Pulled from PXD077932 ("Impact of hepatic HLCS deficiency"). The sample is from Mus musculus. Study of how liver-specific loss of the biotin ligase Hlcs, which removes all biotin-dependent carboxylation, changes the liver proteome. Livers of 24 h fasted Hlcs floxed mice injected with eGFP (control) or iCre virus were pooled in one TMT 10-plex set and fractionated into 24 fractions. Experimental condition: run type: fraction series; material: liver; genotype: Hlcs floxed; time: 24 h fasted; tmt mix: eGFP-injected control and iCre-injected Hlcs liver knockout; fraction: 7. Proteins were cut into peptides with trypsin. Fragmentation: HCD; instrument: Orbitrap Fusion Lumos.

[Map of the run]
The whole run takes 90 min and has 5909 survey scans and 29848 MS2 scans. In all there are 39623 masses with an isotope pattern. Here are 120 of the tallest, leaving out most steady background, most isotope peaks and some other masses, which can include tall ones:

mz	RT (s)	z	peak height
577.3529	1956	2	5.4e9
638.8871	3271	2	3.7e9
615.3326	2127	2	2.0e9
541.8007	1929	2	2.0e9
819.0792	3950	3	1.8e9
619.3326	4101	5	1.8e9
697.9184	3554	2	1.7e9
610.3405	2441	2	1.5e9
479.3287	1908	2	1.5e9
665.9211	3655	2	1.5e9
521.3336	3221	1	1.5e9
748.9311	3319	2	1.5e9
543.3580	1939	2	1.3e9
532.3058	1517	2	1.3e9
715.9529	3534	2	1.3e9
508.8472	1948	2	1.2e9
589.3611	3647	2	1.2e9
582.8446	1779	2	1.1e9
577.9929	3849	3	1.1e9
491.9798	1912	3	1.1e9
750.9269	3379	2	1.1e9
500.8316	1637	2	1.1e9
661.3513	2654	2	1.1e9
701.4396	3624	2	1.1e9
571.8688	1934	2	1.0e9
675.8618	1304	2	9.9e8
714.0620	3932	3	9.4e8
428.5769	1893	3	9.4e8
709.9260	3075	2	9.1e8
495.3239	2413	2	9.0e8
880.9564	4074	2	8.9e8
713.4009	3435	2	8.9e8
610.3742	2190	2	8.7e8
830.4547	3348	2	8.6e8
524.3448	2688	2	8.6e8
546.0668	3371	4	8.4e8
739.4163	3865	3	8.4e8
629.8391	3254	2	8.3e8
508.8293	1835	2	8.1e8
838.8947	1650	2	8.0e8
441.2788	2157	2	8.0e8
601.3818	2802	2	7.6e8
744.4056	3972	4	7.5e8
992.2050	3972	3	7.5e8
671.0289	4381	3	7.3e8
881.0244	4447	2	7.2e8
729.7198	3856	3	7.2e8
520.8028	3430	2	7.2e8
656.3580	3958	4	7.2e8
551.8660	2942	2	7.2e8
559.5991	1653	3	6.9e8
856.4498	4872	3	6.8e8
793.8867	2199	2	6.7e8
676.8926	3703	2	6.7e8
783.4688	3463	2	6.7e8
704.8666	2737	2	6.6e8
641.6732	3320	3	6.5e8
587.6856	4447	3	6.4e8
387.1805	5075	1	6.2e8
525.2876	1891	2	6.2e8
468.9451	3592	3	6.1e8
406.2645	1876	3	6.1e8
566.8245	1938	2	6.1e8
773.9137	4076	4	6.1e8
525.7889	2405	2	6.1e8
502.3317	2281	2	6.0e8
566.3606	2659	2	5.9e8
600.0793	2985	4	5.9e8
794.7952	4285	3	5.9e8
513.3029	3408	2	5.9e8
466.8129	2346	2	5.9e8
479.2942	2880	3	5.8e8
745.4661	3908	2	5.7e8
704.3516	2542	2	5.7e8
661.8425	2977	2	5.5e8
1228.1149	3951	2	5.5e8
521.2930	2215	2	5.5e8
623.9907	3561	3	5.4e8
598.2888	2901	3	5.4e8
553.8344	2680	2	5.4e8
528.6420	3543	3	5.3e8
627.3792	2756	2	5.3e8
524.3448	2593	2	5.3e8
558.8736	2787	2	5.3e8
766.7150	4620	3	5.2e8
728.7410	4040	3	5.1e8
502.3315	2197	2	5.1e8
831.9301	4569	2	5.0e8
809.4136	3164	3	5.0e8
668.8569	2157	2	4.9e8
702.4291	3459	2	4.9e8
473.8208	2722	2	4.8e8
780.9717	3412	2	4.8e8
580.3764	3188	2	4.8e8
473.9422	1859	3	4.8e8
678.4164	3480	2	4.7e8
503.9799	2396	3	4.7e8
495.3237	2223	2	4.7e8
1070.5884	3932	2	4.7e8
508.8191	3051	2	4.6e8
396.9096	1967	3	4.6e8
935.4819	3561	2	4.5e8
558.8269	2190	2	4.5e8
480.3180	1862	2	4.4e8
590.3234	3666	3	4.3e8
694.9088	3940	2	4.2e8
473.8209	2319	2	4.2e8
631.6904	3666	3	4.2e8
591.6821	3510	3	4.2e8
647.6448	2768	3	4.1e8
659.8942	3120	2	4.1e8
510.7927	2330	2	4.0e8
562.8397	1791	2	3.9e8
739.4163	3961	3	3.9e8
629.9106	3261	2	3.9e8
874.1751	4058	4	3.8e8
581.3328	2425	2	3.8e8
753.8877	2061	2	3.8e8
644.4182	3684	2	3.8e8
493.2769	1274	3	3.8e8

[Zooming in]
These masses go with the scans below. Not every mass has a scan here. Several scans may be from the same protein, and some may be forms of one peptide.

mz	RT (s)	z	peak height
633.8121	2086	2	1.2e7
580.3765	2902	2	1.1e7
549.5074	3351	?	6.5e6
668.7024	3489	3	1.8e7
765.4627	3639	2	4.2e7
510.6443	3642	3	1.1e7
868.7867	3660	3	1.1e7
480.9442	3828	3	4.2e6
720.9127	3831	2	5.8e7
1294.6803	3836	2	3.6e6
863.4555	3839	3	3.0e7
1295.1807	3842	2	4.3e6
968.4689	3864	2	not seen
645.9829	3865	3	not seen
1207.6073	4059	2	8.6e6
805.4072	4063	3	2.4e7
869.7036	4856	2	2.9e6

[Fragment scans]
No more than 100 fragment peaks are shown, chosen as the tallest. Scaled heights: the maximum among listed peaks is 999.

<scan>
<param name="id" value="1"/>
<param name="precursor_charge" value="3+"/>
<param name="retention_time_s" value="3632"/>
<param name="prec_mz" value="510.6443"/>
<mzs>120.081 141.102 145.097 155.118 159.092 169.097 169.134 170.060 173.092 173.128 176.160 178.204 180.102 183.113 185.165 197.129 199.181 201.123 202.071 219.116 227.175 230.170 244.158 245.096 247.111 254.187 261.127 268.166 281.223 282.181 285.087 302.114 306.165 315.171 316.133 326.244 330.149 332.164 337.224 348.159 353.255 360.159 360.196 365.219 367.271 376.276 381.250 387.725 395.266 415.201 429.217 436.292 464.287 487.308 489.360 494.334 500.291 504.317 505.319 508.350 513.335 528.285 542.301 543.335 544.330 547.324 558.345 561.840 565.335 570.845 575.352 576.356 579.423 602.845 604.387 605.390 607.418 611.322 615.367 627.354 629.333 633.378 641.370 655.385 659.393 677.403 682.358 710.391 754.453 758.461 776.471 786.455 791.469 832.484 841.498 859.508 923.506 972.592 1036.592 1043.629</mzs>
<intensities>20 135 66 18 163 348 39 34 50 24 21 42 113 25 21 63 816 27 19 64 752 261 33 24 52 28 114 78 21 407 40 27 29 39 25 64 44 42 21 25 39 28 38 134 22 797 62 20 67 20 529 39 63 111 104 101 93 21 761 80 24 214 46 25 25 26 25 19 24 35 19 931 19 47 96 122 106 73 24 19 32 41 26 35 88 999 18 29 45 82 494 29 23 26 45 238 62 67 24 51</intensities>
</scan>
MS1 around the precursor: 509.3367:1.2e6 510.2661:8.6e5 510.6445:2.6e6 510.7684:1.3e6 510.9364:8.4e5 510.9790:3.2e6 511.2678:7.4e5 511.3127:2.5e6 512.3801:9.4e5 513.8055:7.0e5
Peak identities: 376.276 -> y1 +K[+229.1629], 505.319 -> y2 +E, 576.356 -> y3 +A, 677.403 -> y4 +T, 776.471 -> y5 +V, 923.506 -> y6 +M[+15.9949], 1036.592 -> y7 +L, 602.845 -> y9^2 +PA, 227.175 -> b2 +IL, 326.244 -> b3 +V, 494.334 -> b5 +PA, 607.418 -> b6 +L, 754.453 -> b7 +M[+15.9949], 487.308 -> y2-H2O, 244.158 -> y2-H2O^2, 558.345 -> y3-H2O, 659.393 -> y4-H2O, 758.461 -> y5-H2O, 859.508 -> y6-CH4SO, 972.592 -> y7-CH4SO, 1043.629 -> y8-CH4SO, 570.845 -> y9-CH4SO^2, 199.181 -> a2, 579.423 -> a6, 141.102 -> internal PA-CO, 145.097 -> internal TA-CO, 169.097 -> internal PA, 169.134 -> internal VP-CO, 173.092 -> internal TA, 173.128 -> internal VT-CO, 183.113 -> internal VT-H2O, 197.129 -> internal VP, 201.123 -> internal VT, 219.116 -> internal M[+15.9949]V-CO, 247.111 -> internal M[+15.9949]V, 261.127 -> internal LM[+15.9949], 268.166 -> internal VPA, 282.181 -> internal PAL, 330.149 -> internal M[+15.9949]VT-H2O, 332.164 -> internal ALM[+15.9949], 348.159 -> internal M[+15.9949]VT, 360.196 -> internal LM[+15.9949]V, 381.250 -> internal LVPA, 429.217 -> internal PALM[+15.9949], 528.285 -> internal PALM[+15.9949]V, 629.333 -> internal PALM[+15.9949]VT, 230.170 -> intact tag
Putative IDs:
1. ILVPALM[+15.9949]VTAEK[+229.1629]: confident
From: Bifunctional epoxide hydrolase 2 (Ephx2, P34914)

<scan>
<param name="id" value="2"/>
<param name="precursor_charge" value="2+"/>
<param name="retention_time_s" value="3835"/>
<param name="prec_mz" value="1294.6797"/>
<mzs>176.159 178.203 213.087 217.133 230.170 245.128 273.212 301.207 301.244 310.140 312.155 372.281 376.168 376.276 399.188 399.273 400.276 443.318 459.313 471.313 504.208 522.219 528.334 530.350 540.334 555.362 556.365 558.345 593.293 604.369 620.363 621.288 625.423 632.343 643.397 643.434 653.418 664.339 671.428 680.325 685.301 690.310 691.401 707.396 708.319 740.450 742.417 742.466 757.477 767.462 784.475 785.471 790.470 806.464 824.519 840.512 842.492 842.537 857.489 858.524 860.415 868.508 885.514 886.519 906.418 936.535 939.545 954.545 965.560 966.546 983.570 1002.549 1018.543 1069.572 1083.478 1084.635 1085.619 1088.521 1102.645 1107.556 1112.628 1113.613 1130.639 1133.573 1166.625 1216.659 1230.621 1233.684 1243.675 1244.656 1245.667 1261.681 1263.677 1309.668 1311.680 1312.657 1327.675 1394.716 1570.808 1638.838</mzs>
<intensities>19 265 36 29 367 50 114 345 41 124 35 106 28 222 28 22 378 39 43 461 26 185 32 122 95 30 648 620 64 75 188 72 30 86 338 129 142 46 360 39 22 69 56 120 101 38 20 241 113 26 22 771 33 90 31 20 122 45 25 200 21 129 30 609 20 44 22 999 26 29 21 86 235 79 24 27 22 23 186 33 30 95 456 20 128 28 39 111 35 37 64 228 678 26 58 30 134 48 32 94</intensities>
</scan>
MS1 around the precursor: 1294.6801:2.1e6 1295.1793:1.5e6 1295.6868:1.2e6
Peak identities: 376.276 -> y1 +K[+229.1629], 620.363 -> y3 +PM[+15.9949], 707.396 -> y4 +S, 806.464 -> y5 +V, 1018.543 -> y7 +PD, 1133.573 -> y8 +D, 1230.621 -> y9 +P, 1327.675 -> y10 +P, 664.339 -> y10^2, 301.207 -> b1 +[+229.1629]-A, 400.276 -> b2 +V, 471.313 -> b3 +A, 558.345 -> b4 +S, 671.428 -> b5 +L, 785.471 -> b6 +N, 886.519 -> b7 +T, 983.570 -> b8 +P, 1130.639 -> b9 +F, 1261.681 -> b10 +M, 1570.808 -> b13 +PPD, 459.313 -> y2-CH4SO, 556.365 -> y3-CH4SO, 643.397 -> y4-CH4SO, 742.466 -> y5-CH4SO, 857.489 -> y6-CH4SO, 954.545 -> y7-CH4SO, 1069.572 -> y8-CH4SO, 1166.625 -> y9-CH4SO, 1263.677 -> y10-CH4SO, 1309.668 -> y10-H2O, 632.343 -> y10-CH4SO^2, 1394.716 -> y11-CH4SO, 1638.838 -> y13-CH4SO, 540.334 -> b4-H2O, 653.418 -> b5-H2O, 767.462 -> b6-H2O, 868.508 -> b7-H2O, 965.560 -> b8-H2O, 966.546 -> b8-NH3, 1112.628 -> b9-H2O, 1113.613 -> b9-NH3, 1243.675 -> b10-H2O, 1244.656 -> b10-NH3, 273.212 -> a1, 372.281 -> a2, 443.318 -> a3, 530.350 -> a4, 643.434 -> a5, 757.477 -> a6, 858.524 -> a7, 1102.645 -> a9, 1233.684 -> a10, 213.087 -> internal PD, 217.133 -> internal PF-CO, 245.128 -> internal PF, 310.140 -> internal PPD, 312.155 -> internal PDV, 376.168 -> internal PFM, 399.188 -> internal PDVS, 522.219 -> internal PPDPD, 621.288 -> internal PPDPDV, 685.301 -> internal PFMPPD, 230.170 -> intact tag
Putative IDs:
1. [+229.1629]-AVASLNTPFMPPDPDVSPM[+15.9949]K[+229.1629]: confident
From: Bifunctional epoxide hydrolase 2 (Ephx2, P34914)

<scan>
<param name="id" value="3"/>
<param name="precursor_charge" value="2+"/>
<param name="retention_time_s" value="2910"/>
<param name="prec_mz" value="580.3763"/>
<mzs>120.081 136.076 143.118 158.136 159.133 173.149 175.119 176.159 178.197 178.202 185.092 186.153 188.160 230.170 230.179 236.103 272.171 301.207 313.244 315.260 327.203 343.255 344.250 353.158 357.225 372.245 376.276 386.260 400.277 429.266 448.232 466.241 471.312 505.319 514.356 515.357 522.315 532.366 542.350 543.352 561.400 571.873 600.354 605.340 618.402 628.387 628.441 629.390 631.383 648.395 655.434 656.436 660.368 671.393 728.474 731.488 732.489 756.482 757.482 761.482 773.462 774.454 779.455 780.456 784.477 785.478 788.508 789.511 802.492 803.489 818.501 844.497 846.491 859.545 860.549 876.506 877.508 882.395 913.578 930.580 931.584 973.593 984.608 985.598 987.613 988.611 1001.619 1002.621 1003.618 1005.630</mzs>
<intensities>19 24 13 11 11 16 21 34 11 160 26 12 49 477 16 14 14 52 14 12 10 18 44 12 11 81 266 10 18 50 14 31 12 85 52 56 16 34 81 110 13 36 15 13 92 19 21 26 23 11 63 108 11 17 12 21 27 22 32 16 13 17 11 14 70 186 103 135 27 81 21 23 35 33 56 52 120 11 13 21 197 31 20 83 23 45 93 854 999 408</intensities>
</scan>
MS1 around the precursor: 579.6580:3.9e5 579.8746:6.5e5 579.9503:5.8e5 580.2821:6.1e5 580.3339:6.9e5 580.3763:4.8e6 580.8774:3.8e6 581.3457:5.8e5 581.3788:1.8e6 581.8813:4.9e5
Peak identities: nothing assigned
Putative IDs: no reliable match

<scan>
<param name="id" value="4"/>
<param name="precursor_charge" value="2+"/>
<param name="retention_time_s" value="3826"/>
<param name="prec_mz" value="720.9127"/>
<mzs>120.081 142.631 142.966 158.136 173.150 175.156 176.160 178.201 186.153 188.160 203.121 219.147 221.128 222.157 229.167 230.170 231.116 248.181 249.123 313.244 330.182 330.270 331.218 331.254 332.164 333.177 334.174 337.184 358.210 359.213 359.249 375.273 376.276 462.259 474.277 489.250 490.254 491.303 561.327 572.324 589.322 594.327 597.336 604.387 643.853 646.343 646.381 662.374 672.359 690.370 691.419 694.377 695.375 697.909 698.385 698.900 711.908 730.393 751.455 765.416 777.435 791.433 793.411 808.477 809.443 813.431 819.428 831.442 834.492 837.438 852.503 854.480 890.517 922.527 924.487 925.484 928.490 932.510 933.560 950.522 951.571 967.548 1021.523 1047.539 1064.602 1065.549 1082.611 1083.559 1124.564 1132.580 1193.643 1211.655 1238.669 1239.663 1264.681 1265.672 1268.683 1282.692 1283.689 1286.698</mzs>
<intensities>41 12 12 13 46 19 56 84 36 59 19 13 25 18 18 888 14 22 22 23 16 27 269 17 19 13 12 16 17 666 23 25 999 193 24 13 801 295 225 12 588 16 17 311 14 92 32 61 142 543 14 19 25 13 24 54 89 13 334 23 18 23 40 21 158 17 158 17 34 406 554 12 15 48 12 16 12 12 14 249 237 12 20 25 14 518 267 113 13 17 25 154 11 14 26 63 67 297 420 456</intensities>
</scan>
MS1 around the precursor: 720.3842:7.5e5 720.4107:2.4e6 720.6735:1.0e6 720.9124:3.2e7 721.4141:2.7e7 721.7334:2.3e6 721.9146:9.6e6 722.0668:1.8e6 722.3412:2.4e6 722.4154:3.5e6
Peak identities: 376.276 -> y1 +K[+229.1629], 491.303 -> y2 +D, 604.387 -> y3 +L, 751.455 -> y4 +F, 852.503 -> y5 +T, 951.571 -> y6 +V, 1082.611 -> y7 +M, 359.213 -> b1 +[+229.1629]-E, 490.254 -> b2 +M, 589.322 -> b3 +V, 690.370 -> b4 +T, 837.438 -> b5 +F, 950.522 -> b6 +L, 1065.549 -> b7 +D, 359.249 -> y1-NH3, 474.277 -> y2-NH3, 834.492 -> y5-H2O, 933.560 -> y6-H2O, 1064.602 -> y7-H2O, 672.359 -> b4-H2O, 819.428 -> b5-H2O, 932.510 -> b6-H2O, 1047.539 -> b7-H2O, 331.218 -> a1, 462.259 -> a2, 561.327 -> a3, 662.374 -> a4, 809.443 -> a5, 922.527 -> a6, 711.908 -> p-H2O^2, 203.121 -> internal MV-CO, 221.128 -> internal TF-CO, 231.116 -> internal MV, 249.123 -> internal TF, 332.164 -> internal MVT, 120.081 -> F immonium, 230.170 -> intact tag
Putative IDs:
1. [+229.1629]-EMVTFLDK[+229.1629]: confident
From: Bifunctional epoxide hydrolase 2 (Ephx2, P34914)

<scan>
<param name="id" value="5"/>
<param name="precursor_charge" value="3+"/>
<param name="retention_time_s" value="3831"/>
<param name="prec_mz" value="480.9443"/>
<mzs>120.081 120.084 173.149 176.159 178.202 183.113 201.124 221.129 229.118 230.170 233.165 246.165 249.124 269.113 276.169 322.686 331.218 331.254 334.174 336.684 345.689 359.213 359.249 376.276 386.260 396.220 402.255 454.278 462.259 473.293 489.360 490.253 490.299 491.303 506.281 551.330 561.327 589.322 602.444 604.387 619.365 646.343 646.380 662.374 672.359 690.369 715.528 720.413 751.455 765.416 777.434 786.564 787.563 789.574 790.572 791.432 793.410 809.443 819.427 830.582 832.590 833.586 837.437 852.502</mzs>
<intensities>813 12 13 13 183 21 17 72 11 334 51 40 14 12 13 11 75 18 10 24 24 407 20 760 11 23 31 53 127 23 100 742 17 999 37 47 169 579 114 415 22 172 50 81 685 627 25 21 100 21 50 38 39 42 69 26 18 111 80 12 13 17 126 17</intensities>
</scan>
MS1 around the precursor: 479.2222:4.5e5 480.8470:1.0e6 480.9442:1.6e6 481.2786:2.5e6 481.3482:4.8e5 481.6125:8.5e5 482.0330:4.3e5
The same neutral mass as scan 4, at another charge and at about the same time. The peaks in common include that scan's b3, b4, b5, y1, y2, y3, y4 and y5.
Peak identities: 376.276 -> y1 +K[+229.1629], 491.303 -> y2 +D, 604.387 -> y3 +L, 751.455 -> y4 +F, 852.502 -> y5 +T, 359.213 -> b1 +[+229.1629]-E, 490.253 -> b2 +M, 589.322 -> b3 +V, 690.369 -> b4 +T, 837.437 -> b5 +F, 359.249 -> y1-NH3, 473.293 -> y2-H2O, 672.359 -> b4-H2O, 819.427 -> b5-H2O, 331.218 -> a1, 462.259 -> a2, 561.327 -> a3, 662.374 -> a4, 809.443 -> a5, 183.113 -> internal VT-H2O, 201.124 -> internal VT, 221.129 -> internal TF-CO, 229.118 -> internal LD, 249.124 -> internal TF, 120.081 -> F immonium, 230.170 -> intact tag
Putative IDs:
1. [+229.1629]-EMVTFLDK[+229.1629]: confident
From: Bifunctional epoxide hydrolase 2 (Ephx2, P34914)

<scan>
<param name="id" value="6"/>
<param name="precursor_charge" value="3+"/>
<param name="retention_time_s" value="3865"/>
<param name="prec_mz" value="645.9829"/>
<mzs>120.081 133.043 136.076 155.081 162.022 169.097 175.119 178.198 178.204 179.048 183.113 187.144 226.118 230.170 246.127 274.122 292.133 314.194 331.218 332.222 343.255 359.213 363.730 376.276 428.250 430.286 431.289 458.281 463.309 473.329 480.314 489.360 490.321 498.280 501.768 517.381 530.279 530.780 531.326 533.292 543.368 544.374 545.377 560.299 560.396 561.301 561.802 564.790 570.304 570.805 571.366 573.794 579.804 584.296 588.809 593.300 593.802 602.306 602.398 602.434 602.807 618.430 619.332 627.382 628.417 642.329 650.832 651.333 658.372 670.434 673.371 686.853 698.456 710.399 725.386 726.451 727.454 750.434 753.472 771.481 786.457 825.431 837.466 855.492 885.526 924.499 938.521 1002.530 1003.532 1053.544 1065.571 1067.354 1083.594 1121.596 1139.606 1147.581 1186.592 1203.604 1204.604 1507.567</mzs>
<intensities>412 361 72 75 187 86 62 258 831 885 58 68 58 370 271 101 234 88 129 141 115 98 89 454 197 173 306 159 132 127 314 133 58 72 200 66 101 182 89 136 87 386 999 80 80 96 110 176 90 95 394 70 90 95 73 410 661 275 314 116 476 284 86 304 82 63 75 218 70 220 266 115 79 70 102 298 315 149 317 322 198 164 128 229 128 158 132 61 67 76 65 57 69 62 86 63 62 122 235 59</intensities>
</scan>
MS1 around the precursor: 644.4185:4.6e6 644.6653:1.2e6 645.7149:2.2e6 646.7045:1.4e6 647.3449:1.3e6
Peak identities: 179.048 -> y1 +C[+57.0215], 292.133 -> y2 +L, 343.255 -> b1 +[+229.1629]-L, 480.314 -> b2 +H, 627.382 -> b3 +F, 314.194 -> b3^2, 726.451 -> b4 +V, 363.730 -> b4^2, 855.492 -> b5 +E, 428.250 -> b5^2, 1002.530 -> b6 +M[+15.9949], 501.768 -> b6^2, 530.279 -> b7^2 +G, 573.794 -> b8^2 +S, 1203.604 -> b9 +G, 602.306 -> b9^2, 650.832 -> b10^2 +P, 274.122 -> y2-H2O, 564.790 -> b8-H2O^2, 1139.606 -> b9-CH4SO, 593.300 -> b9-H2O^2, 698.456 -> a4, 226.118 -> internal GPA, 120.081 -> F immonium, 133.043 -> C(cam) immonium, 230.170 -> intact tag, 1003.532 -> b6 iso1
Putative IDs:
1. [+229.1629]-LHFVEM[+15.9949]GSGPALC[+57.0215]LC[+57.0215]: confident
From: Bifunctional epoxide hydrolase 2 (Ephx2, P34914)

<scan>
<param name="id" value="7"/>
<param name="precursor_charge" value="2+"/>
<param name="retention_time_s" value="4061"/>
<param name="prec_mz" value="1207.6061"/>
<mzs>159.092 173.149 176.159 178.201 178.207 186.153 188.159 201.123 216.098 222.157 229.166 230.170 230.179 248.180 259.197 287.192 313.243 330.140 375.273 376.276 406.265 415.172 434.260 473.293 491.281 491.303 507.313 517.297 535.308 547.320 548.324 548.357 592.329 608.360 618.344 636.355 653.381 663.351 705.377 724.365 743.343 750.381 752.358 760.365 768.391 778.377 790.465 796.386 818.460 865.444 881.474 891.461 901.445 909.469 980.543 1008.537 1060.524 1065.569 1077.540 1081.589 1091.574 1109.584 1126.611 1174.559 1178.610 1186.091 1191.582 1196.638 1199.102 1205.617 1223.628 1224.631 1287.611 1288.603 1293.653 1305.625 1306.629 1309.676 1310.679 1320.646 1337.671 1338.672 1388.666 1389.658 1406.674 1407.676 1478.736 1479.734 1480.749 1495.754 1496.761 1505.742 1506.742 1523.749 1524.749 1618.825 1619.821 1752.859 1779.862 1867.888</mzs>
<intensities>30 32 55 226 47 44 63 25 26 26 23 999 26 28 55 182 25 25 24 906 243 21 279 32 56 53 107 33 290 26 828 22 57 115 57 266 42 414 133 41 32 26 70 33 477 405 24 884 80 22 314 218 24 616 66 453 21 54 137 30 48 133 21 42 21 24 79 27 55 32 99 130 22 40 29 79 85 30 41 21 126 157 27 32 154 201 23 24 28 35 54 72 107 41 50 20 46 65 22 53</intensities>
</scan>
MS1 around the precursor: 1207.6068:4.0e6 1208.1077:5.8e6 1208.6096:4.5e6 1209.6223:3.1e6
Peak identities: 376.276 -> y1 +K[+229.1629], 491.303 -> y2 +D, 548.324 -> y3 +G, 663.351 -> y4 +D, 778.377 -> y5 +D, 891.461 -> y6 +L, 1077.540 -> y7 +W, 1191.582 -> y8 +N, 1305.625 -> y9 +N, 1406.674 -> y10 +T, 1505.742 -> y11 +V, 1618.825 -> y12 +I, 287.192 -> b1 +[+229.1629]-G, 434.260 -> b2 +F, 535.308 -> b3 +T, 636.355 -> b4 +T, 796.386 -> b5 +C[+57.0215], 909.469 -> b6 +I, 1008.537 -> b7 +V, 1109.584 -> b8 +T, 1223.628 -> b9 +N, 1337.671 -> b10 +N, 1523.749 -> b11 +W, 473.293 -> y2-H2O, 760.365 -> y5-H2O, 1060.524 -> y7-NH3, 1174.559 -> y8-NH3, 1287.611 -> y9-H2O, 1288.603 -> y9-NH3, 1388.666 -> y10-H2O, 1389.658 -> y10-NH3, 517.297 -> b3-H2O, 618.344 -> b4-H2O, 1091.574 -> b8-H2O, 1205.617 -> b9-H2O, 1320.646 -> b10-NH3, 1619.821 -> b12-NH3, 259.197 -> a1, 406.265 -> a2, 507.313 -> a3, 608.360 -> a4, 768.391 -> a5, 881.474 -> a6, 980.543 -> a7, 1081.589 -> a8, 1309.676 -> a10, 1495.754 -> a11, 1199.102 -> p-NH3^2, 201.123 -> internal VT, 216.098 -> internal TN, 330.140 -> internal TNN, 415.172 -> internal NNW, 159.092 -> W immonium, 230.170 -> intact tag, 1224.631 -> b9 iso1, 1306.629 -> y9 iso1, 1310.679 -> a10 iso1, 1338.672 -> b10 iso1, 1407.676 -> y10 iso1, 1496.761 -> a11 iso1, 1506.742 -> y11 iso1, 1524.749 -> b11 iso1
Putative IDs:
1. [+229.1629]-GFTTC[+57.0215]IVTNNWLDDGDK[+229.1629]: confident
From: Bifunctional epoxide hydrolase 2 (Ephx2, P34914)

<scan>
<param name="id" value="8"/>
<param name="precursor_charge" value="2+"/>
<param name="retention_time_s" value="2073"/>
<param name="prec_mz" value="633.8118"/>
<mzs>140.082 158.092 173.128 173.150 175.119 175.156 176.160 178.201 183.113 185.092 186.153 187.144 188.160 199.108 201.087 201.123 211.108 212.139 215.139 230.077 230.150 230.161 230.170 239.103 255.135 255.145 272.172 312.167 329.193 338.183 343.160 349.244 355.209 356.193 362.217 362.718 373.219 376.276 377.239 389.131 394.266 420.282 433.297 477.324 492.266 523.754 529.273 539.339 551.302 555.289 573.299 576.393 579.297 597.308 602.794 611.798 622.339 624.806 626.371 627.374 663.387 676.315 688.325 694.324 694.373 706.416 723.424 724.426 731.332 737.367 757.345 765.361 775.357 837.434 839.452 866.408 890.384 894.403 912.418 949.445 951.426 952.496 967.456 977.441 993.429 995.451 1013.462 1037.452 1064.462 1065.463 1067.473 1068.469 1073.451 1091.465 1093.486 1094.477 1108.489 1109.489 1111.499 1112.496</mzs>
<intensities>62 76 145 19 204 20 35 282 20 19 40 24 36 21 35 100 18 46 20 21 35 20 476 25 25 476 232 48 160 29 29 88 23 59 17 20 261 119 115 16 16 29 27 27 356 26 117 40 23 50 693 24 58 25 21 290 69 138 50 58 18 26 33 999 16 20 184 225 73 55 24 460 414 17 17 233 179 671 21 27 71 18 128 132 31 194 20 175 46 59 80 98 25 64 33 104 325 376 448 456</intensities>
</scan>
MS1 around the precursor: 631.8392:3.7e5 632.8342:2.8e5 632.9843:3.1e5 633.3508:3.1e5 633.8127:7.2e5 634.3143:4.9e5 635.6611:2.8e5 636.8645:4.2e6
Peak identities: 175.119 -> y1 +R, 272.172 -> y2 +P, 373.219 -> y3 +T, 573.299 -> y5 +AE, 688.325 -> y6 +D, 775.357 -> y7 +S, 890.384 -> y8 +D, 377.239 -> b1 +[+229.1629]-F, 492.266 -> b2 +D, 579.297 -> b3 +S, 694.324 -> b4 +D, 765.361 -> b5 +A, 894.403 -> b6 +E, 995.451 -> b7 +T, 158.092 -> y1-NH3, 255.145 -> y2-NH3, 355.209 -> y3-H2O, 356.193 -> y3-NH3, 555.289 -> y5-H2O, 757.345 -> y7-H2O, 676.315 -> b4-H2O, 977.441 -> b7-H2O, 349.244 -> a1, 551.302 -> a3, 737.367 -> a5, 866.408 -> a6, 967.456 -> a7, 624.806 -> p-H2O^2, 199.108 -> internal TP, 201.087 -> internal AE, 389.131 -> internal DSDA, 230.170 -> intact tag
Putative IDs:
1. [+229.1629]-FDSDAETPR: confident
From: H-2 class I histocompatibility antigen, Q10 alpha chain (H2-Q10, P01898)

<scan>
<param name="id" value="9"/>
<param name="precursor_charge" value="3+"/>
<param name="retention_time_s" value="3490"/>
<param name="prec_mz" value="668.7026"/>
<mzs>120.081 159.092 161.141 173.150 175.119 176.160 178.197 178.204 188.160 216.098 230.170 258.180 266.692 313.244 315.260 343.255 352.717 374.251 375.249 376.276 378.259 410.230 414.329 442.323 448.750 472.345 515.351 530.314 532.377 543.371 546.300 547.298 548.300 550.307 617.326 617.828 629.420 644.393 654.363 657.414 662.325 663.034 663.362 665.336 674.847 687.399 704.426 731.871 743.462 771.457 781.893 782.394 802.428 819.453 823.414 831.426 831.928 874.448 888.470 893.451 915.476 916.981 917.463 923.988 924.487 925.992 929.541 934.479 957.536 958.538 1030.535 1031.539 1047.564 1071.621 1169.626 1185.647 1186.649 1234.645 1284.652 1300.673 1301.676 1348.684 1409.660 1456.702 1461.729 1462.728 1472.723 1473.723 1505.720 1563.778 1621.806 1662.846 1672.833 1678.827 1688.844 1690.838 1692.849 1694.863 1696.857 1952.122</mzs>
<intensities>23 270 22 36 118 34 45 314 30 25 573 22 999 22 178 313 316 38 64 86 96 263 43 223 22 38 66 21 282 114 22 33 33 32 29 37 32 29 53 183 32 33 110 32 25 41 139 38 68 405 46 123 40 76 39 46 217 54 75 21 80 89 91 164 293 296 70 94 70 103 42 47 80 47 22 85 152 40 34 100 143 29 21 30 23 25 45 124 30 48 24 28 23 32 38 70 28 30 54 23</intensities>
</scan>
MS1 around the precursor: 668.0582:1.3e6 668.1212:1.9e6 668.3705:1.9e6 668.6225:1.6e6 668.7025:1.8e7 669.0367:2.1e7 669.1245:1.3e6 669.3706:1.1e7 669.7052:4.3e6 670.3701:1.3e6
Peak identities: 175.119 -> y1 +R, 532.377 -> y2 +K[+229.1629], 266.692 -> y2^2, 704.426 -> y4 +GD, 352.717 -> y4^2, 819.453 -> y5 +D, 410.230 -> y5^2, 934.479 -> y6 +D, 1047.564 -> y7 +L, 617.326 -> y8^2 +W, 1461.729 -> y10 +NN, 781.893 -> y11^2 +T, 831.426 -> y12^2 +V, 343.255 -> b1 +[+229.1629]-I, 442.323 -> b2 +V, 543.371 -> b3 +T, 657.414 -> b4 +N, 771.457 -> b5 +N, 957.536 -> b6 +W, 1185.647 -> b8 +LD, 1300.673 -> b9 +D, 1472.723 -> b11 +GD, 515.351 -> y2-NH3, 258.180 -> y2-NH3^2, 687.399 -> y4-NH3, 802.428 -> y5-NH3, 1030.535 -> y7-NH3, 665.336 -> y9-H2O^2, 315.260 -> a1, 414.329 -> a2, 629.420 -> a4, 743.462 -> a5, 929.541 -> a6, 663.034 -> p-NH3^3, 216.098 -> internal TN, 530.314 -> internal GDK[+229.1629], 159.092 -> W immonium, 230.170 -> intact tag, 617.828 -> y8^2 iso1, 1031.539 -> y7-NH3 iso1, 1301.676 -> b9 iso1, 1462.728 -> y10 iso1
Putative IDs:
1. [+229.1629]-IVTNNWLDDGDK[+229.1629]R: confident
From: Bifunctional epoxide hydrolase 2 (Ephx2, P34914)

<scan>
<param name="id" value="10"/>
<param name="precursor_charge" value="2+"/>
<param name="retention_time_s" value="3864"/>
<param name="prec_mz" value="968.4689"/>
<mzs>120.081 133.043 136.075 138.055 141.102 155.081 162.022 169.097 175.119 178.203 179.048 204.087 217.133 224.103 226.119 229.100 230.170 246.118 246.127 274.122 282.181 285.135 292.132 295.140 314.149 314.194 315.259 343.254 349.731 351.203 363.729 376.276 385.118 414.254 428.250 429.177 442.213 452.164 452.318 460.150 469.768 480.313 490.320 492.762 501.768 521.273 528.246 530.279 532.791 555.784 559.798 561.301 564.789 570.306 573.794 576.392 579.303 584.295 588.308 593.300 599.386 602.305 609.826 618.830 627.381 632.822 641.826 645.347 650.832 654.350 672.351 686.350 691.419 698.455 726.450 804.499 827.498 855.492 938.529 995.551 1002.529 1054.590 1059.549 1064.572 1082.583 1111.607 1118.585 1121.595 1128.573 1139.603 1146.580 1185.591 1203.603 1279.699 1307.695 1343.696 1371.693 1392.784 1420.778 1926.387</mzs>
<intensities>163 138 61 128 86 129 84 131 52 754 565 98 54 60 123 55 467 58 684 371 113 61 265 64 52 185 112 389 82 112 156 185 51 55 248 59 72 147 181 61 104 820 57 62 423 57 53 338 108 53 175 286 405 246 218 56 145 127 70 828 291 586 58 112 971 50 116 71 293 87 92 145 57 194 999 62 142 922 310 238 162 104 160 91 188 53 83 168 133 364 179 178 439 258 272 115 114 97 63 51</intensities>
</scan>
The same neutral mass as scan 6, in a different charge state and at about the same time. The peaks in common include scan 6's b6, b7^2, b8^2, b9, b9^2, b10^2, y1 and y2.
Peak identities: 179.048 -> y1 +C[+57.0215], 292.132 -> y2 +L, 452.164 -> y3 +C[+57.0215], 343.254 -> b1 +[+229.1629]-L, 480.313 -> b2 +H, 627.381 -> b3 +F, 726.450 -> b4 +V, 855.492 -> b5 +E, 1002.529 -> b6 +M[+15.9949], 1059.549 -> b7 +G, 530.279 -> b7^2, 1146.580 -> b8 +S, 573.794 -> b8^2, 1203.603 -> b9 +G, 602.305 -> b9^2, 650.832 -> b10^2 +P, 1371.693 -> b11 +A, 686.350 -> b11^2, 274.122 -> y2-H2O, 938.529 -> b6-CH4SO, 995.551 -> b7-CH4SO, 521.273 -> b7-H2O^2, 1082.583 -> b8-CH4SO, 1128.573 -> b8-H2O, 564.789 -> b8-H2O^2, 1139.603 -> b9-CH4SO, 1185.591 -> b9-H2O, 593.300 -> b9-H2O^2, 641.826 -> b10-H2O^2, 1307.695 -> b11-CH4SO, 1420.778 -> b12-CH4SO, 315.259 -> a1, 452.318 -> a2, 599.386 -> a3, 698.455 -> a4, 827.498 -> a5, 1118.585 -> a8, 1343.696 -> a11, 141.102 -> internal PA-CO, 155.081 -> internal GP, 169.097 -> internal PA, 226.119 -> internal GPA, 282.181 -> internal PAL, 285.135 -> internal HF, 442.213 -> internal PALC[+57.0215], 120.081 -> F immonium, 133.043 -> C(cam) immonium, 230.170 -> intact tag
Putative IDs:
1. [+229.1629]-LHFVEM[+15.9949]GSGPALC[+57.0215]LC[+57.0215]: confident
From: Bifunctional epoxide hydrolase 2 (Ephx2, P34914)

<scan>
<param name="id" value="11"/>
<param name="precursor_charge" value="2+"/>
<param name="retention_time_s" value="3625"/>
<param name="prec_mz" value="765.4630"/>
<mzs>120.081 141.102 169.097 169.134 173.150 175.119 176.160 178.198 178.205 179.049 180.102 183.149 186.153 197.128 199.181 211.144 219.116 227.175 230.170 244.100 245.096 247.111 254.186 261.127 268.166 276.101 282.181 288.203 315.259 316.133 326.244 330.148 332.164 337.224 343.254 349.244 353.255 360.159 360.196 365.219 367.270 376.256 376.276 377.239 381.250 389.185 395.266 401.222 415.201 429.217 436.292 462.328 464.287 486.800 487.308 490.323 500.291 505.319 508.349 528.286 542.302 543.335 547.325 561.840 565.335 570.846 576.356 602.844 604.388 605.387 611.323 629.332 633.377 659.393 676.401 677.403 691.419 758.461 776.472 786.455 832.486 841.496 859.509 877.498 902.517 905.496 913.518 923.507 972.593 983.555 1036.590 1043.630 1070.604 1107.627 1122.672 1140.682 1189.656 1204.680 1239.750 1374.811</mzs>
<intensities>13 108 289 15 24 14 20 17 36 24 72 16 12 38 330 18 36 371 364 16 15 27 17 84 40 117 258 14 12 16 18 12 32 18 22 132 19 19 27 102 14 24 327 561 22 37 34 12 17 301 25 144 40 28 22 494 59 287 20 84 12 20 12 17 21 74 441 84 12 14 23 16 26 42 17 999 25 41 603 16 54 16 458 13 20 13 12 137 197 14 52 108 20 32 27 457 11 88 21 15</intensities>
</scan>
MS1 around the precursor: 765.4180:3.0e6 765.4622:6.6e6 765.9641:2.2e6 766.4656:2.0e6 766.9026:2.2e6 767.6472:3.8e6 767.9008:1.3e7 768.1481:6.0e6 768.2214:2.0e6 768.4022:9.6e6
Same neutral mass as scan 1, in a different charge state and at about the same time. Shared peaks include scan 1's y1, y2, y3, y4, y5, y6, y7 and y9^2.
Peak identities: 376.276 -> y1 +K[+229.1629], 505.319 -> y2 +E, 576.356 -> y3 +A, 677.403 -> y4 +T, 776.472 -> y5 +V, 923.507 -> y6 +M[+15.9949], 1036.590 -> y7 +L, 1107.627 -> y8 +A, 1204.680 -> y9 +P, 602.844 -> y9^2, 227.175 -> b2 +IL, 326.244 -> b3 +V, 487.308 -> y2-H2O, 659.393 -> y4-H2O, 758.461 -> y5-H2O, 859.509 -> y6-CH4SO, 905.496 -> y6-H2O, 972.593 -> y7-CH4SO, 1043.630 -> y8-CH4SO, 1140.682 -> y9-CH4SO, 570.846 -> y9-CH4SO^2, 1239.750 -> y10-CH4SO, 199.181 -> a2, 141.102 -> internal PA-CO, 169.097 -> internal PA, 169.134 -> internal VP-CO, 197.128 -> internal VP, 219.116 -> internal M[+15.9949]V-CO, 247.111 -> internal M[+15.9949]V, 261.127 -> internal LM[+15.9949], 268.166 -> internal VPA, 282.181 -> internal PAL, 332.164 -> internal ALM[+15.9949], 360.196 -> internal LM[+15.9949]V, 381.250 -> internal LVPA, 429.217 -> internal PALM[+15.9949], 528.286 -> internal PALM[+15.9949]V, 629.332 -> internal PALM[+15.9949]VT, 230.170 -> intact tag
Putative IDs:
1. ILVPALM[+15.9949]VTAEK[+229.1629]: confident
From: Bifunctional epoxide hydrolase 2 (Ephx2, P34914)

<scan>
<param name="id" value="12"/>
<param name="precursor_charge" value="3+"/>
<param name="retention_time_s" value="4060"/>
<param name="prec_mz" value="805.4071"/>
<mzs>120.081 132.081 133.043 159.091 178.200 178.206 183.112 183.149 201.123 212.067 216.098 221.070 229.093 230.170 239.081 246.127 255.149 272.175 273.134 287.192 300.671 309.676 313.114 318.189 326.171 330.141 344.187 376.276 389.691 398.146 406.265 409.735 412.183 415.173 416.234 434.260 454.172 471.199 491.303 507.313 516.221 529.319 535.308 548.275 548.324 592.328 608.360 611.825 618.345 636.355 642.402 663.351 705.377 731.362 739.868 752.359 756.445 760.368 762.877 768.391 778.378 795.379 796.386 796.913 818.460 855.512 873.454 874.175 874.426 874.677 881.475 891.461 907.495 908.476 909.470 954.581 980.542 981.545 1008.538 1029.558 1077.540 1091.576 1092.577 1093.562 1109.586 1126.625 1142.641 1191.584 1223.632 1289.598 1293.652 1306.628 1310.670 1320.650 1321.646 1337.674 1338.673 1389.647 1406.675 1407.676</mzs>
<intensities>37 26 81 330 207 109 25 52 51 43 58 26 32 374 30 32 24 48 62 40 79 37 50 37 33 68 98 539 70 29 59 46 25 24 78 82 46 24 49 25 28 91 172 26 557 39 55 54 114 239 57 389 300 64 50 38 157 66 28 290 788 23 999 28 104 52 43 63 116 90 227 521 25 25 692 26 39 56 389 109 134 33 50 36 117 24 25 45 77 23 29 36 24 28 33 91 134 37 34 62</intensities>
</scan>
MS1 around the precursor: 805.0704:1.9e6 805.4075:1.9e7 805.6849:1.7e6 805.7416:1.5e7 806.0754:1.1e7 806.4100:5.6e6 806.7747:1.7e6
Same neutral mass as scan 7, in a different charge state and at about the same time. The peaks in common include scan 7's y2, y3, y4, y5, y6, y7, y8 and y10.
Peak identities: 376.276 -> y1 +K[+229.1629], 491.303 -> y2 +D, 548.324 -> y3 +G, 663.351 -> y4 +D, 778.378 -> y5 +D, 389.691 -> y5^2, 891.461 -> y6 +L, 1077.540 -> y7 +W, 1191.584 -> y8 +N, 1406.675 -> y10 +TN, 287.192 -> b1 +[+229.1629]-G, 434.260 -> b2 +F, 535.308 -> b3 +T, 636.355 -> b4 +T, 796.386 -> b5 +C[+57.0215], 909.470 -> b6 +I, 1008.538 -> b7 +V, 1109.586 -> b8 +T, 1223.632 -> b9 +N, 1337.674 -> b10 +N, 760.368 -> y5-H2O, 873.454 -> y6-H2O, 1389.647 -> y10-NH3, 618.345 -> b4-H2O, 1091.576 -> b8-H2O, 1320.650 -> b10-NH3, 406.265 -> a2, 507.313 -> a3, 608.360 -> a4, 768.391 -> a5, 881.475 -> a6, 980.542 -> a7, 183.112 -> internal VT-H2O, 201.123 -> internal VT, 216.098 -> internal TN, 229.093 -> internal NN, 330.141 -> internal TNN, 415.173 -> internal NNW, 516.221 -> internal TNNW, 120.081 -> F immonium, 133.043 -> C(cam) immonium, 159.091 -> W immonium, 230.170 -> intact tag, 1321.646 -> b10-NH3 iso1, 1338.673 -> b10 iso1
Putative IDs:
1. [+229.1629]-GFTTC[+57.0215]IVTNNWLDDGDK[+229.1629]: confident
From: Bifunctional epoxide hydrolase 2 (Ephx2, P34914)

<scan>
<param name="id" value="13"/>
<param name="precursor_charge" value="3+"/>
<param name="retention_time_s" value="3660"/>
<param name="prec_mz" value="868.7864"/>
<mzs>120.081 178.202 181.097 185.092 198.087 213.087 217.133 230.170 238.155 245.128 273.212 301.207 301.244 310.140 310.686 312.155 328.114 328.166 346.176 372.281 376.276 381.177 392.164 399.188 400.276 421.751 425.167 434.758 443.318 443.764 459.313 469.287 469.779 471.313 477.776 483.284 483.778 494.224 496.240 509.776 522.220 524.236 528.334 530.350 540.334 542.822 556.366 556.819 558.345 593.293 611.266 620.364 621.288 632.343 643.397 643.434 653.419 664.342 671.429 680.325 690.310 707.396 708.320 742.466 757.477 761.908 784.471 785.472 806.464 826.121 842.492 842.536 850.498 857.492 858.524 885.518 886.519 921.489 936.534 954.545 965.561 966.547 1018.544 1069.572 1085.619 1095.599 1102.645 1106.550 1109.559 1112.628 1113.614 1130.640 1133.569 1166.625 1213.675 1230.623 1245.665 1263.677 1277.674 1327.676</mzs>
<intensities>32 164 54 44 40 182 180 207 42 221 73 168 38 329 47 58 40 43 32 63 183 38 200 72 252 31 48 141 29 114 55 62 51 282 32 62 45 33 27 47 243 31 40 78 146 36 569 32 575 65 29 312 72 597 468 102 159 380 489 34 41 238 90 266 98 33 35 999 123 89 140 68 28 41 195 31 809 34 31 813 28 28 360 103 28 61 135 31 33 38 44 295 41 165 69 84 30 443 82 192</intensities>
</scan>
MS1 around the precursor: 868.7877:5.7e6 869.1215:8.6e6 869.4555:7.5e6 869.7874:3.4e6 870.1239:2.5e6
Relative to scan 2, this peptide measures about 15.99 Da heavier. The peaks in common include that scan's y3, y4, y5, y7, y8, y9, y10 and y10^2. Moved by the same mass: that scan's b10 to 1277.674.
Peak identities: 376.276 -> y1 +K[+229.1629], 620.364 -> y3 +PM[+15.9949], 310.686 -> y3^2, 707.396 -> y4 +S, 806.464 -> y5 +V, 921.489 -> y6 +D, 1018.544 -> y7 +P, 509.776 -> y7^2, 1133.569 -> y8 +D, 1230.623 -> y9 +P, 1327.676 -> y10 +P, 664.342 -> y10^2, 301.207 -> b1 +[+229.1629]-A, 400.276 -> b2 +V, 471.313 -> b3 +A, 558.345 -> b4 +S, 671.429 -> b5 +L, 785.472 -> b6 +N, 886.519 -> b7 +T, 1130.640 -> b9 +PF, 1277.674 -> b10 +M[+15.9949], 459.313 -> y2-CH4SO, 556.366 -> y3-CH4SO, 643.397 -> y4-CH4SO, 742.466 -> y5-CH4SO, 857.492 -> y6-CH4SO, 954.545 -> y7-CH4SO, 477.776 -> y7-CH4SO^2, 1069.572 -> y8-CH4SO, 1166.625 -> y9-CH4SO, 1263.677 -> y10-CH4SO, 632.343 -> y10-CH4SO^2, 540.334 -> b4-H2O, 653.419 -> b5-H2O, 965.561 -> b8-H2O, 966.547 -> b8-NH3, 1112.628 -> b9-H2O, 1113.614 -> b9-NH3, 1213.675 -> b10-CH4SO, 273.212 -> a1, 372.281 -> a2, 443.318 -> a3, 530.350 -> a4, 643.434 -> a5, 757.477 -> a6, 858.524 -> a7, 1102.645 -> a9, 185.092 -> internal SP, 213.087 -> internal PD, 217.133 -> internal PF-CO, 245.128 -> internal PF, 310.140 -> internal PPD, 312.155 -> internal PDV, 328.114 -> internal DPD, 328.166 -> internal TPF-H2O, 346.176 -> internal TPF, 392.164 -> internal PFM[+15.9949], 399.188 -> internal PDVS, 425.167 -> internal PDPD, 496.240 -> internal PDVSP, 522.220 -> internal PPDPD, 524.236 -> internal PDPDV, 611.266 -> internal PDPDVS, 621.288 -> internal PPDPDV, 120.081 -> F immonium, 230.170 -> intact tag
Putative IDs:
1. [+229.1629]-AVASLNTPFM[+15.9949]PPDPDVSPM[+15.9949]K[+229.1629]: confident
From: Bifunctional epoxide hydrolase 2 (Ephx2, P34914)

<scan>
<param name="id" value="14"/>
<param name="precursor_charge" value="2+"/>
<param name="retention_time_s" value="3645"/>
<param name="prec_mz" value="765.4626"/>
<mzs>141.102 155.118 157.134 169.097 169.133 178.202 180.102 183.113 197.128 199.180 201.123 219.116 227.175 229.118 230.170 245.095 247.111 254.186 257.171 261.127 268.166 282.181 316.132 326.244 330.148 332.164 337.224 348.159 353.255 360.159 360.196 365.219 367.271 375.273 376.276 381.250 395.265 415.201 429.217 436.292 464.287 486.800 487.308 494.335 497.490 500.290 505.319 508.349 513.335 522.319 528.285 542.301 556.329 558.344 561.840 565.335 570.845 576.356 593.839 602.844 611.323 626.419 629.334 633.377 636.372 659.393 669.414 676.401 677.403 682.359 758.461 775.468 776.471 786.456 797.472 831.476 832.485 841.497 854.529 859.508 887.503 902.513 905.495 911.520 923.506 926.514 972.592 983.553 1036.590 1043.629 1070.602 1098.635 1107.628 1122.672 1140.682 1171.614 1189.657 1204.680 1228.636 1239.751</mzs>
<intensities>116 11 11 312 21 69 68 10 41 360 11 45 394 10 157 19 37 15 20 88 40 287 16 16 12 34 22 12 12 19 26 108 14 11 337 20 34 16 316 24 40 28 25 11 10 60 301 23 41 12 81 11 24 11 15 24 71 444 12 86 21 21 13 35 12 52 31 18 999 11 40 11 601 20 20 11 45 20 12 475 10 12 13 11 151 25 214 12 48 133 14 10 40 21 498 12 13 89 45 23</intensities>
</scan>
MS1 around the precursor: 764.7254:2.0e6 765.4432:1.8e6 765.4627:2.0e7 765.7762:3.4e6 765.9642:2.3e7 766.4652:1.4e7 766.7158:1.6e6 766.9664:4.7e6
The same neutral mass as scan 1, at another charge and at about the same time. The peaks in common include scan 1's y1, y2, y3, y4, y5, y6, y7 and y9^2.
Peak identities: 376.276 -> y1 +K[+229.1629], 505.319 -> y2 +E, 576.356 -> y3 +A, 677.403 -> y4 +T, 776.471 -> y5 +V, 923.506 -> y6 +M[+15.9949], 1036.590 -> y7 +L, 1107.628 -> y8 +A, 1204.680 -> y9 +P, 602.844 -> y9^2, 227.175 -> b2 +IL, 326.244 -> b3 +V, 494.335 -> b5 +PA, 487.308 -> y2-H2O, 558.344 -> y3-H2O, 659.393 -> y4-H2O, 758.461 -> y5-H2O, 859.508 -> y6-CH4SO, 905.495 -> y6-H2O, 972.592 -> y7-CH4SO, 1043.629 -> y8-CH4SO, 1140.682 -> y9-CH4SO, 570.845 -> y9-CH4SO^2, 593.839 -> y9-H2O^2, 1239.751 -> y10-CH4SO, 199.180 -> a2, 141.102 -> internal PA-CO, 169.097 -> internal PA, 169.133 -> internal VP-CO, 183.113 -> internal VT-H2O, 197.128 -> internal VP, 201.123 -> internal VT, 219.116 -> internal M[+15.9949]V-CO, 247.111 -> internal M[+15.9949]V, 261.127 -> internal LM[+15.9949], 268.166 -> internal VPA, 282.181 -> internal PAL, 330.148 -> internal M[+15.9949]VT-H2O, 332.164 -> internal ALM[+15.9949], 348.159 -> internal M[+15.9949]VT, 360.196 -> internal LM[+15.9949]V, 381.250 -> internal LVPA, 429.217 -> internal PALM[+15.9949], 528.285 -> internal PALM[+15.9949]V, 629.334 -> internal PALM[+15.9949]VT, 230.170 -> intact tag
Putative IDs:
1. ILVPALM[+15.9949]VTAEK[+229.1629]: confident
From: Bifunctional epoxide hydrolase 2 (Ephx2, P34914)

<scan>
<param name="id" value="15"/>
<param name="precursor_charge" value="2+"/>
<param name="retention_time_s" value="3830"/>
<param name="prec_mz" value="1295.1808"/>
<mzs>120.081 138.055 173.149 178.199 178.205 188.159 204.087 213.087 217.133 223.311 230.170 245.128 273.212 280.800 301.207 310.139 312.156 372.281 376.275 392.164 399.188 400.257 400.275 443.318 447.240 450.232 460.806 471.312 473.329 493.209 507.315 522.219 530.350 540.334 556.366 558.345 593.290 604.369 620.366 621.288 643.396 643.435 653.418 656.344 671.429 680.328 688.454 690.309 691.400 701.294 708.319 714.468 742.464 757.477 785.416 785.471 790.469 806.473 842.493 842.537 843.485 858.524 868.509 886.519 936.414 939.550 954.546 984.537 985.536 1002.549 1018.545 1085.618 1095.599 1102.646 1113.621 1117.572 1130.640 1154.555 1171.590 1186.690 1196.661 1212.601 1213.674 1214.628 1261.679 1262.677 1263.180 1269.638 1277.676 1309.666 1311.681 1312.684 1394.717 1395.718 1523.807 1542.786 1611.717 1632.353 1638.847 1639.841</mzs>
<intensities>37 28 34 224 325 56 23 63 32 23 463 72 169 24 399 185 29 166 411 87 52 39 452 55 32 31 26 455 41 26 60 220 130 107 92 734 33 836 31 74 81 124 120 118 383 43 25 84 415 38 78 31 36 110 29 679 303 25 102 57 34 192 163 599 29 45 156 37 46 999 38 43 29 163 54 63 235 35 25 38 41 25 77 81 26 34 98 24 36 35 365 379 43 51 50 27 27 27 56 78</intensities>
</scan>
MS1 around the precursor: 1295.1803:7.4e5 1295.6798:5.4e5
Peak identities: 376.275 -> y1 +K[+229.1629], 507.315 -> y2 +M, 604.369 -> y3 +P, 691.400 -> y4 +S, 790.469 -> y5 +V, 1002.549 -> y7 +PD, 1117.572 -> y8 +D, 1214.628 -> y9 +P, 1311.681 -> y10 +P, 656.344 -> y10^2, 301.207 -> b1 +[+229.1629]-A, 400.275 -> b2 +V, 471.312 -> b3 +A, 558.345 -> b4 +S, 671.429 -> b5 +L, 785.471 -> b6 +N, 886.519 -> b7 +T, 1130.640 -> b9 +PF, 1277.676 -> b10 +M[+15.9949], 984.537 -> y7-H2O, 1394.717 -> y11-CH4SO, 1638.847 -> y13-CH4SO, 540.334 -> b4-H2O, 653.418 -> b5-H2O, 868.509 -> b7-H2O, 1113.621 -> b9-NH3, 1213.674 -> b10-CH4SO, 273.212 -> a1, 372.281 -> a2, 443.318 -> a3, 530.350 -> a4, 643.435 -> a5, 757.477 -> a6, 858.524 -> a7, 1102.646 -> a9, 1262.677 -> p-CH4SO^2, 213.087 -> internal PD, 217.133 -> internal PF-CO, 245.128 -> internal PF, 310.139 -> internal PPD, 312.156 -> internal PDV, 392.164 -> internal PFM[+15.9949], 399.188 -> internal PDVS, 493.209 -> internal TPFM[+15.9949], 522.219 -> internal PPDPD, 621.288 -> internal PPDPDV, 701.294 -> internal PFM[+15.9949]PPD, 120.081 -> F immonium, 230.170 -> intact tag, 985.536 -> y7-H2O iso1, 1263.180 -> p-CH4SO^2 iso1, 1312.684 -> y10 iso1, 1395.718 -> y11-CH4SO iso1, 1639.841 -> y13-CH4SO iso1
Putative IDs:
1. [+229.1629]-AVASLNTPFM[+15.9949]PPDPDVSPMK[+229.1629] via the M+1 peak: confident
From: Bifunctional epoxide hydrolase 2 (Ephx2, P34914)

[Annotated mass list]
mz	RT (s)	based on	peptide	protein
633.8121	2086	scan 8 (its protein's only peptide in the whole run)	[+229.1629]-FDSDAETPR	H2-Q10 (rests on one peptide)
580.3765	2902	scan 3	not assigned	-
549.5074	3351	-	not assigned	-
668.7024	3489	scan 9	[+229.1629]-IVTNNWLDDGDK[+229.1629]R	Ephx2
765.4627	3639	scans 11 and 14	ILVPALM[+15.9949]VTAEK[+229.1629]	Ephx2
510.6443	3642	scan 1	ILVPALM[+15.9949]VTAEK[+229.1629]	Ephx2
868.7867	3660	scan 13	[+229.1629]-AVASLNTPFM[+15.9949]PPDPDVSPM[+15.9949]K[+229.1629]	Ephx2
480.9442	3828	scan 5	[+229.1629]-EMVTFLDK[+229.1629]	Ephx2
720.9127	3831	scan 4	[+229.1629]-EMVTFLDK[+229.1629]	Ephx2
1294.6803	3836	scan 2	[+229.1629]-AVASLNTPFMPPDPDVSPM[+15.9949]K[+229.1629]	Ephx2
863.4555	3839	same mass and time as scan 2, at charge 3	[+229.1629]-AVASLNTPFMPPDPDVSPM[+15.9949]K[+229.1629]	Ephx2
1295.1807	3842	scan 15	[+229.1629]-AVASLNTPFM[+15.9949]PPDPDVSPMK[+229.1629] via the M+1 peak	Ephx2
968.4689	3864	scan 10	[+229.1629]-LHFVEM[+15.9949]GSGPALC[+57.0215]LC[+57.0215]	Ephx2
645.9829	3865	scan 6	[+229.1629]-LHFVEM[+15.9949]GSGPALC[+57.0215]LC[+57.0215]	Ephx2
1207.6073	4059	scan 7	[+229.1629]-GFTTC[+57.0215]IVTNNWLDDGDK[+229.1629]	Ephx2
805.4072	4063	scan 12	[+229.1629]-GFTTC[+57.0215]IVTNNWLDDGDK[+229.1629]	Ephx2
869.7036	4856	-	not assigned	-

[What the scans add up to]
- Scans 1, 2, 4, 5, 6, 7, 9, 10, 11, 12, 13, 14 and 15: 6 peptides of Bifunctional epoxide hydrolase 2 (Ephx2, P34914). These scans cover residues 116-133, 248-262, 314-321, 352-371 and 483-494 of its 554 residues.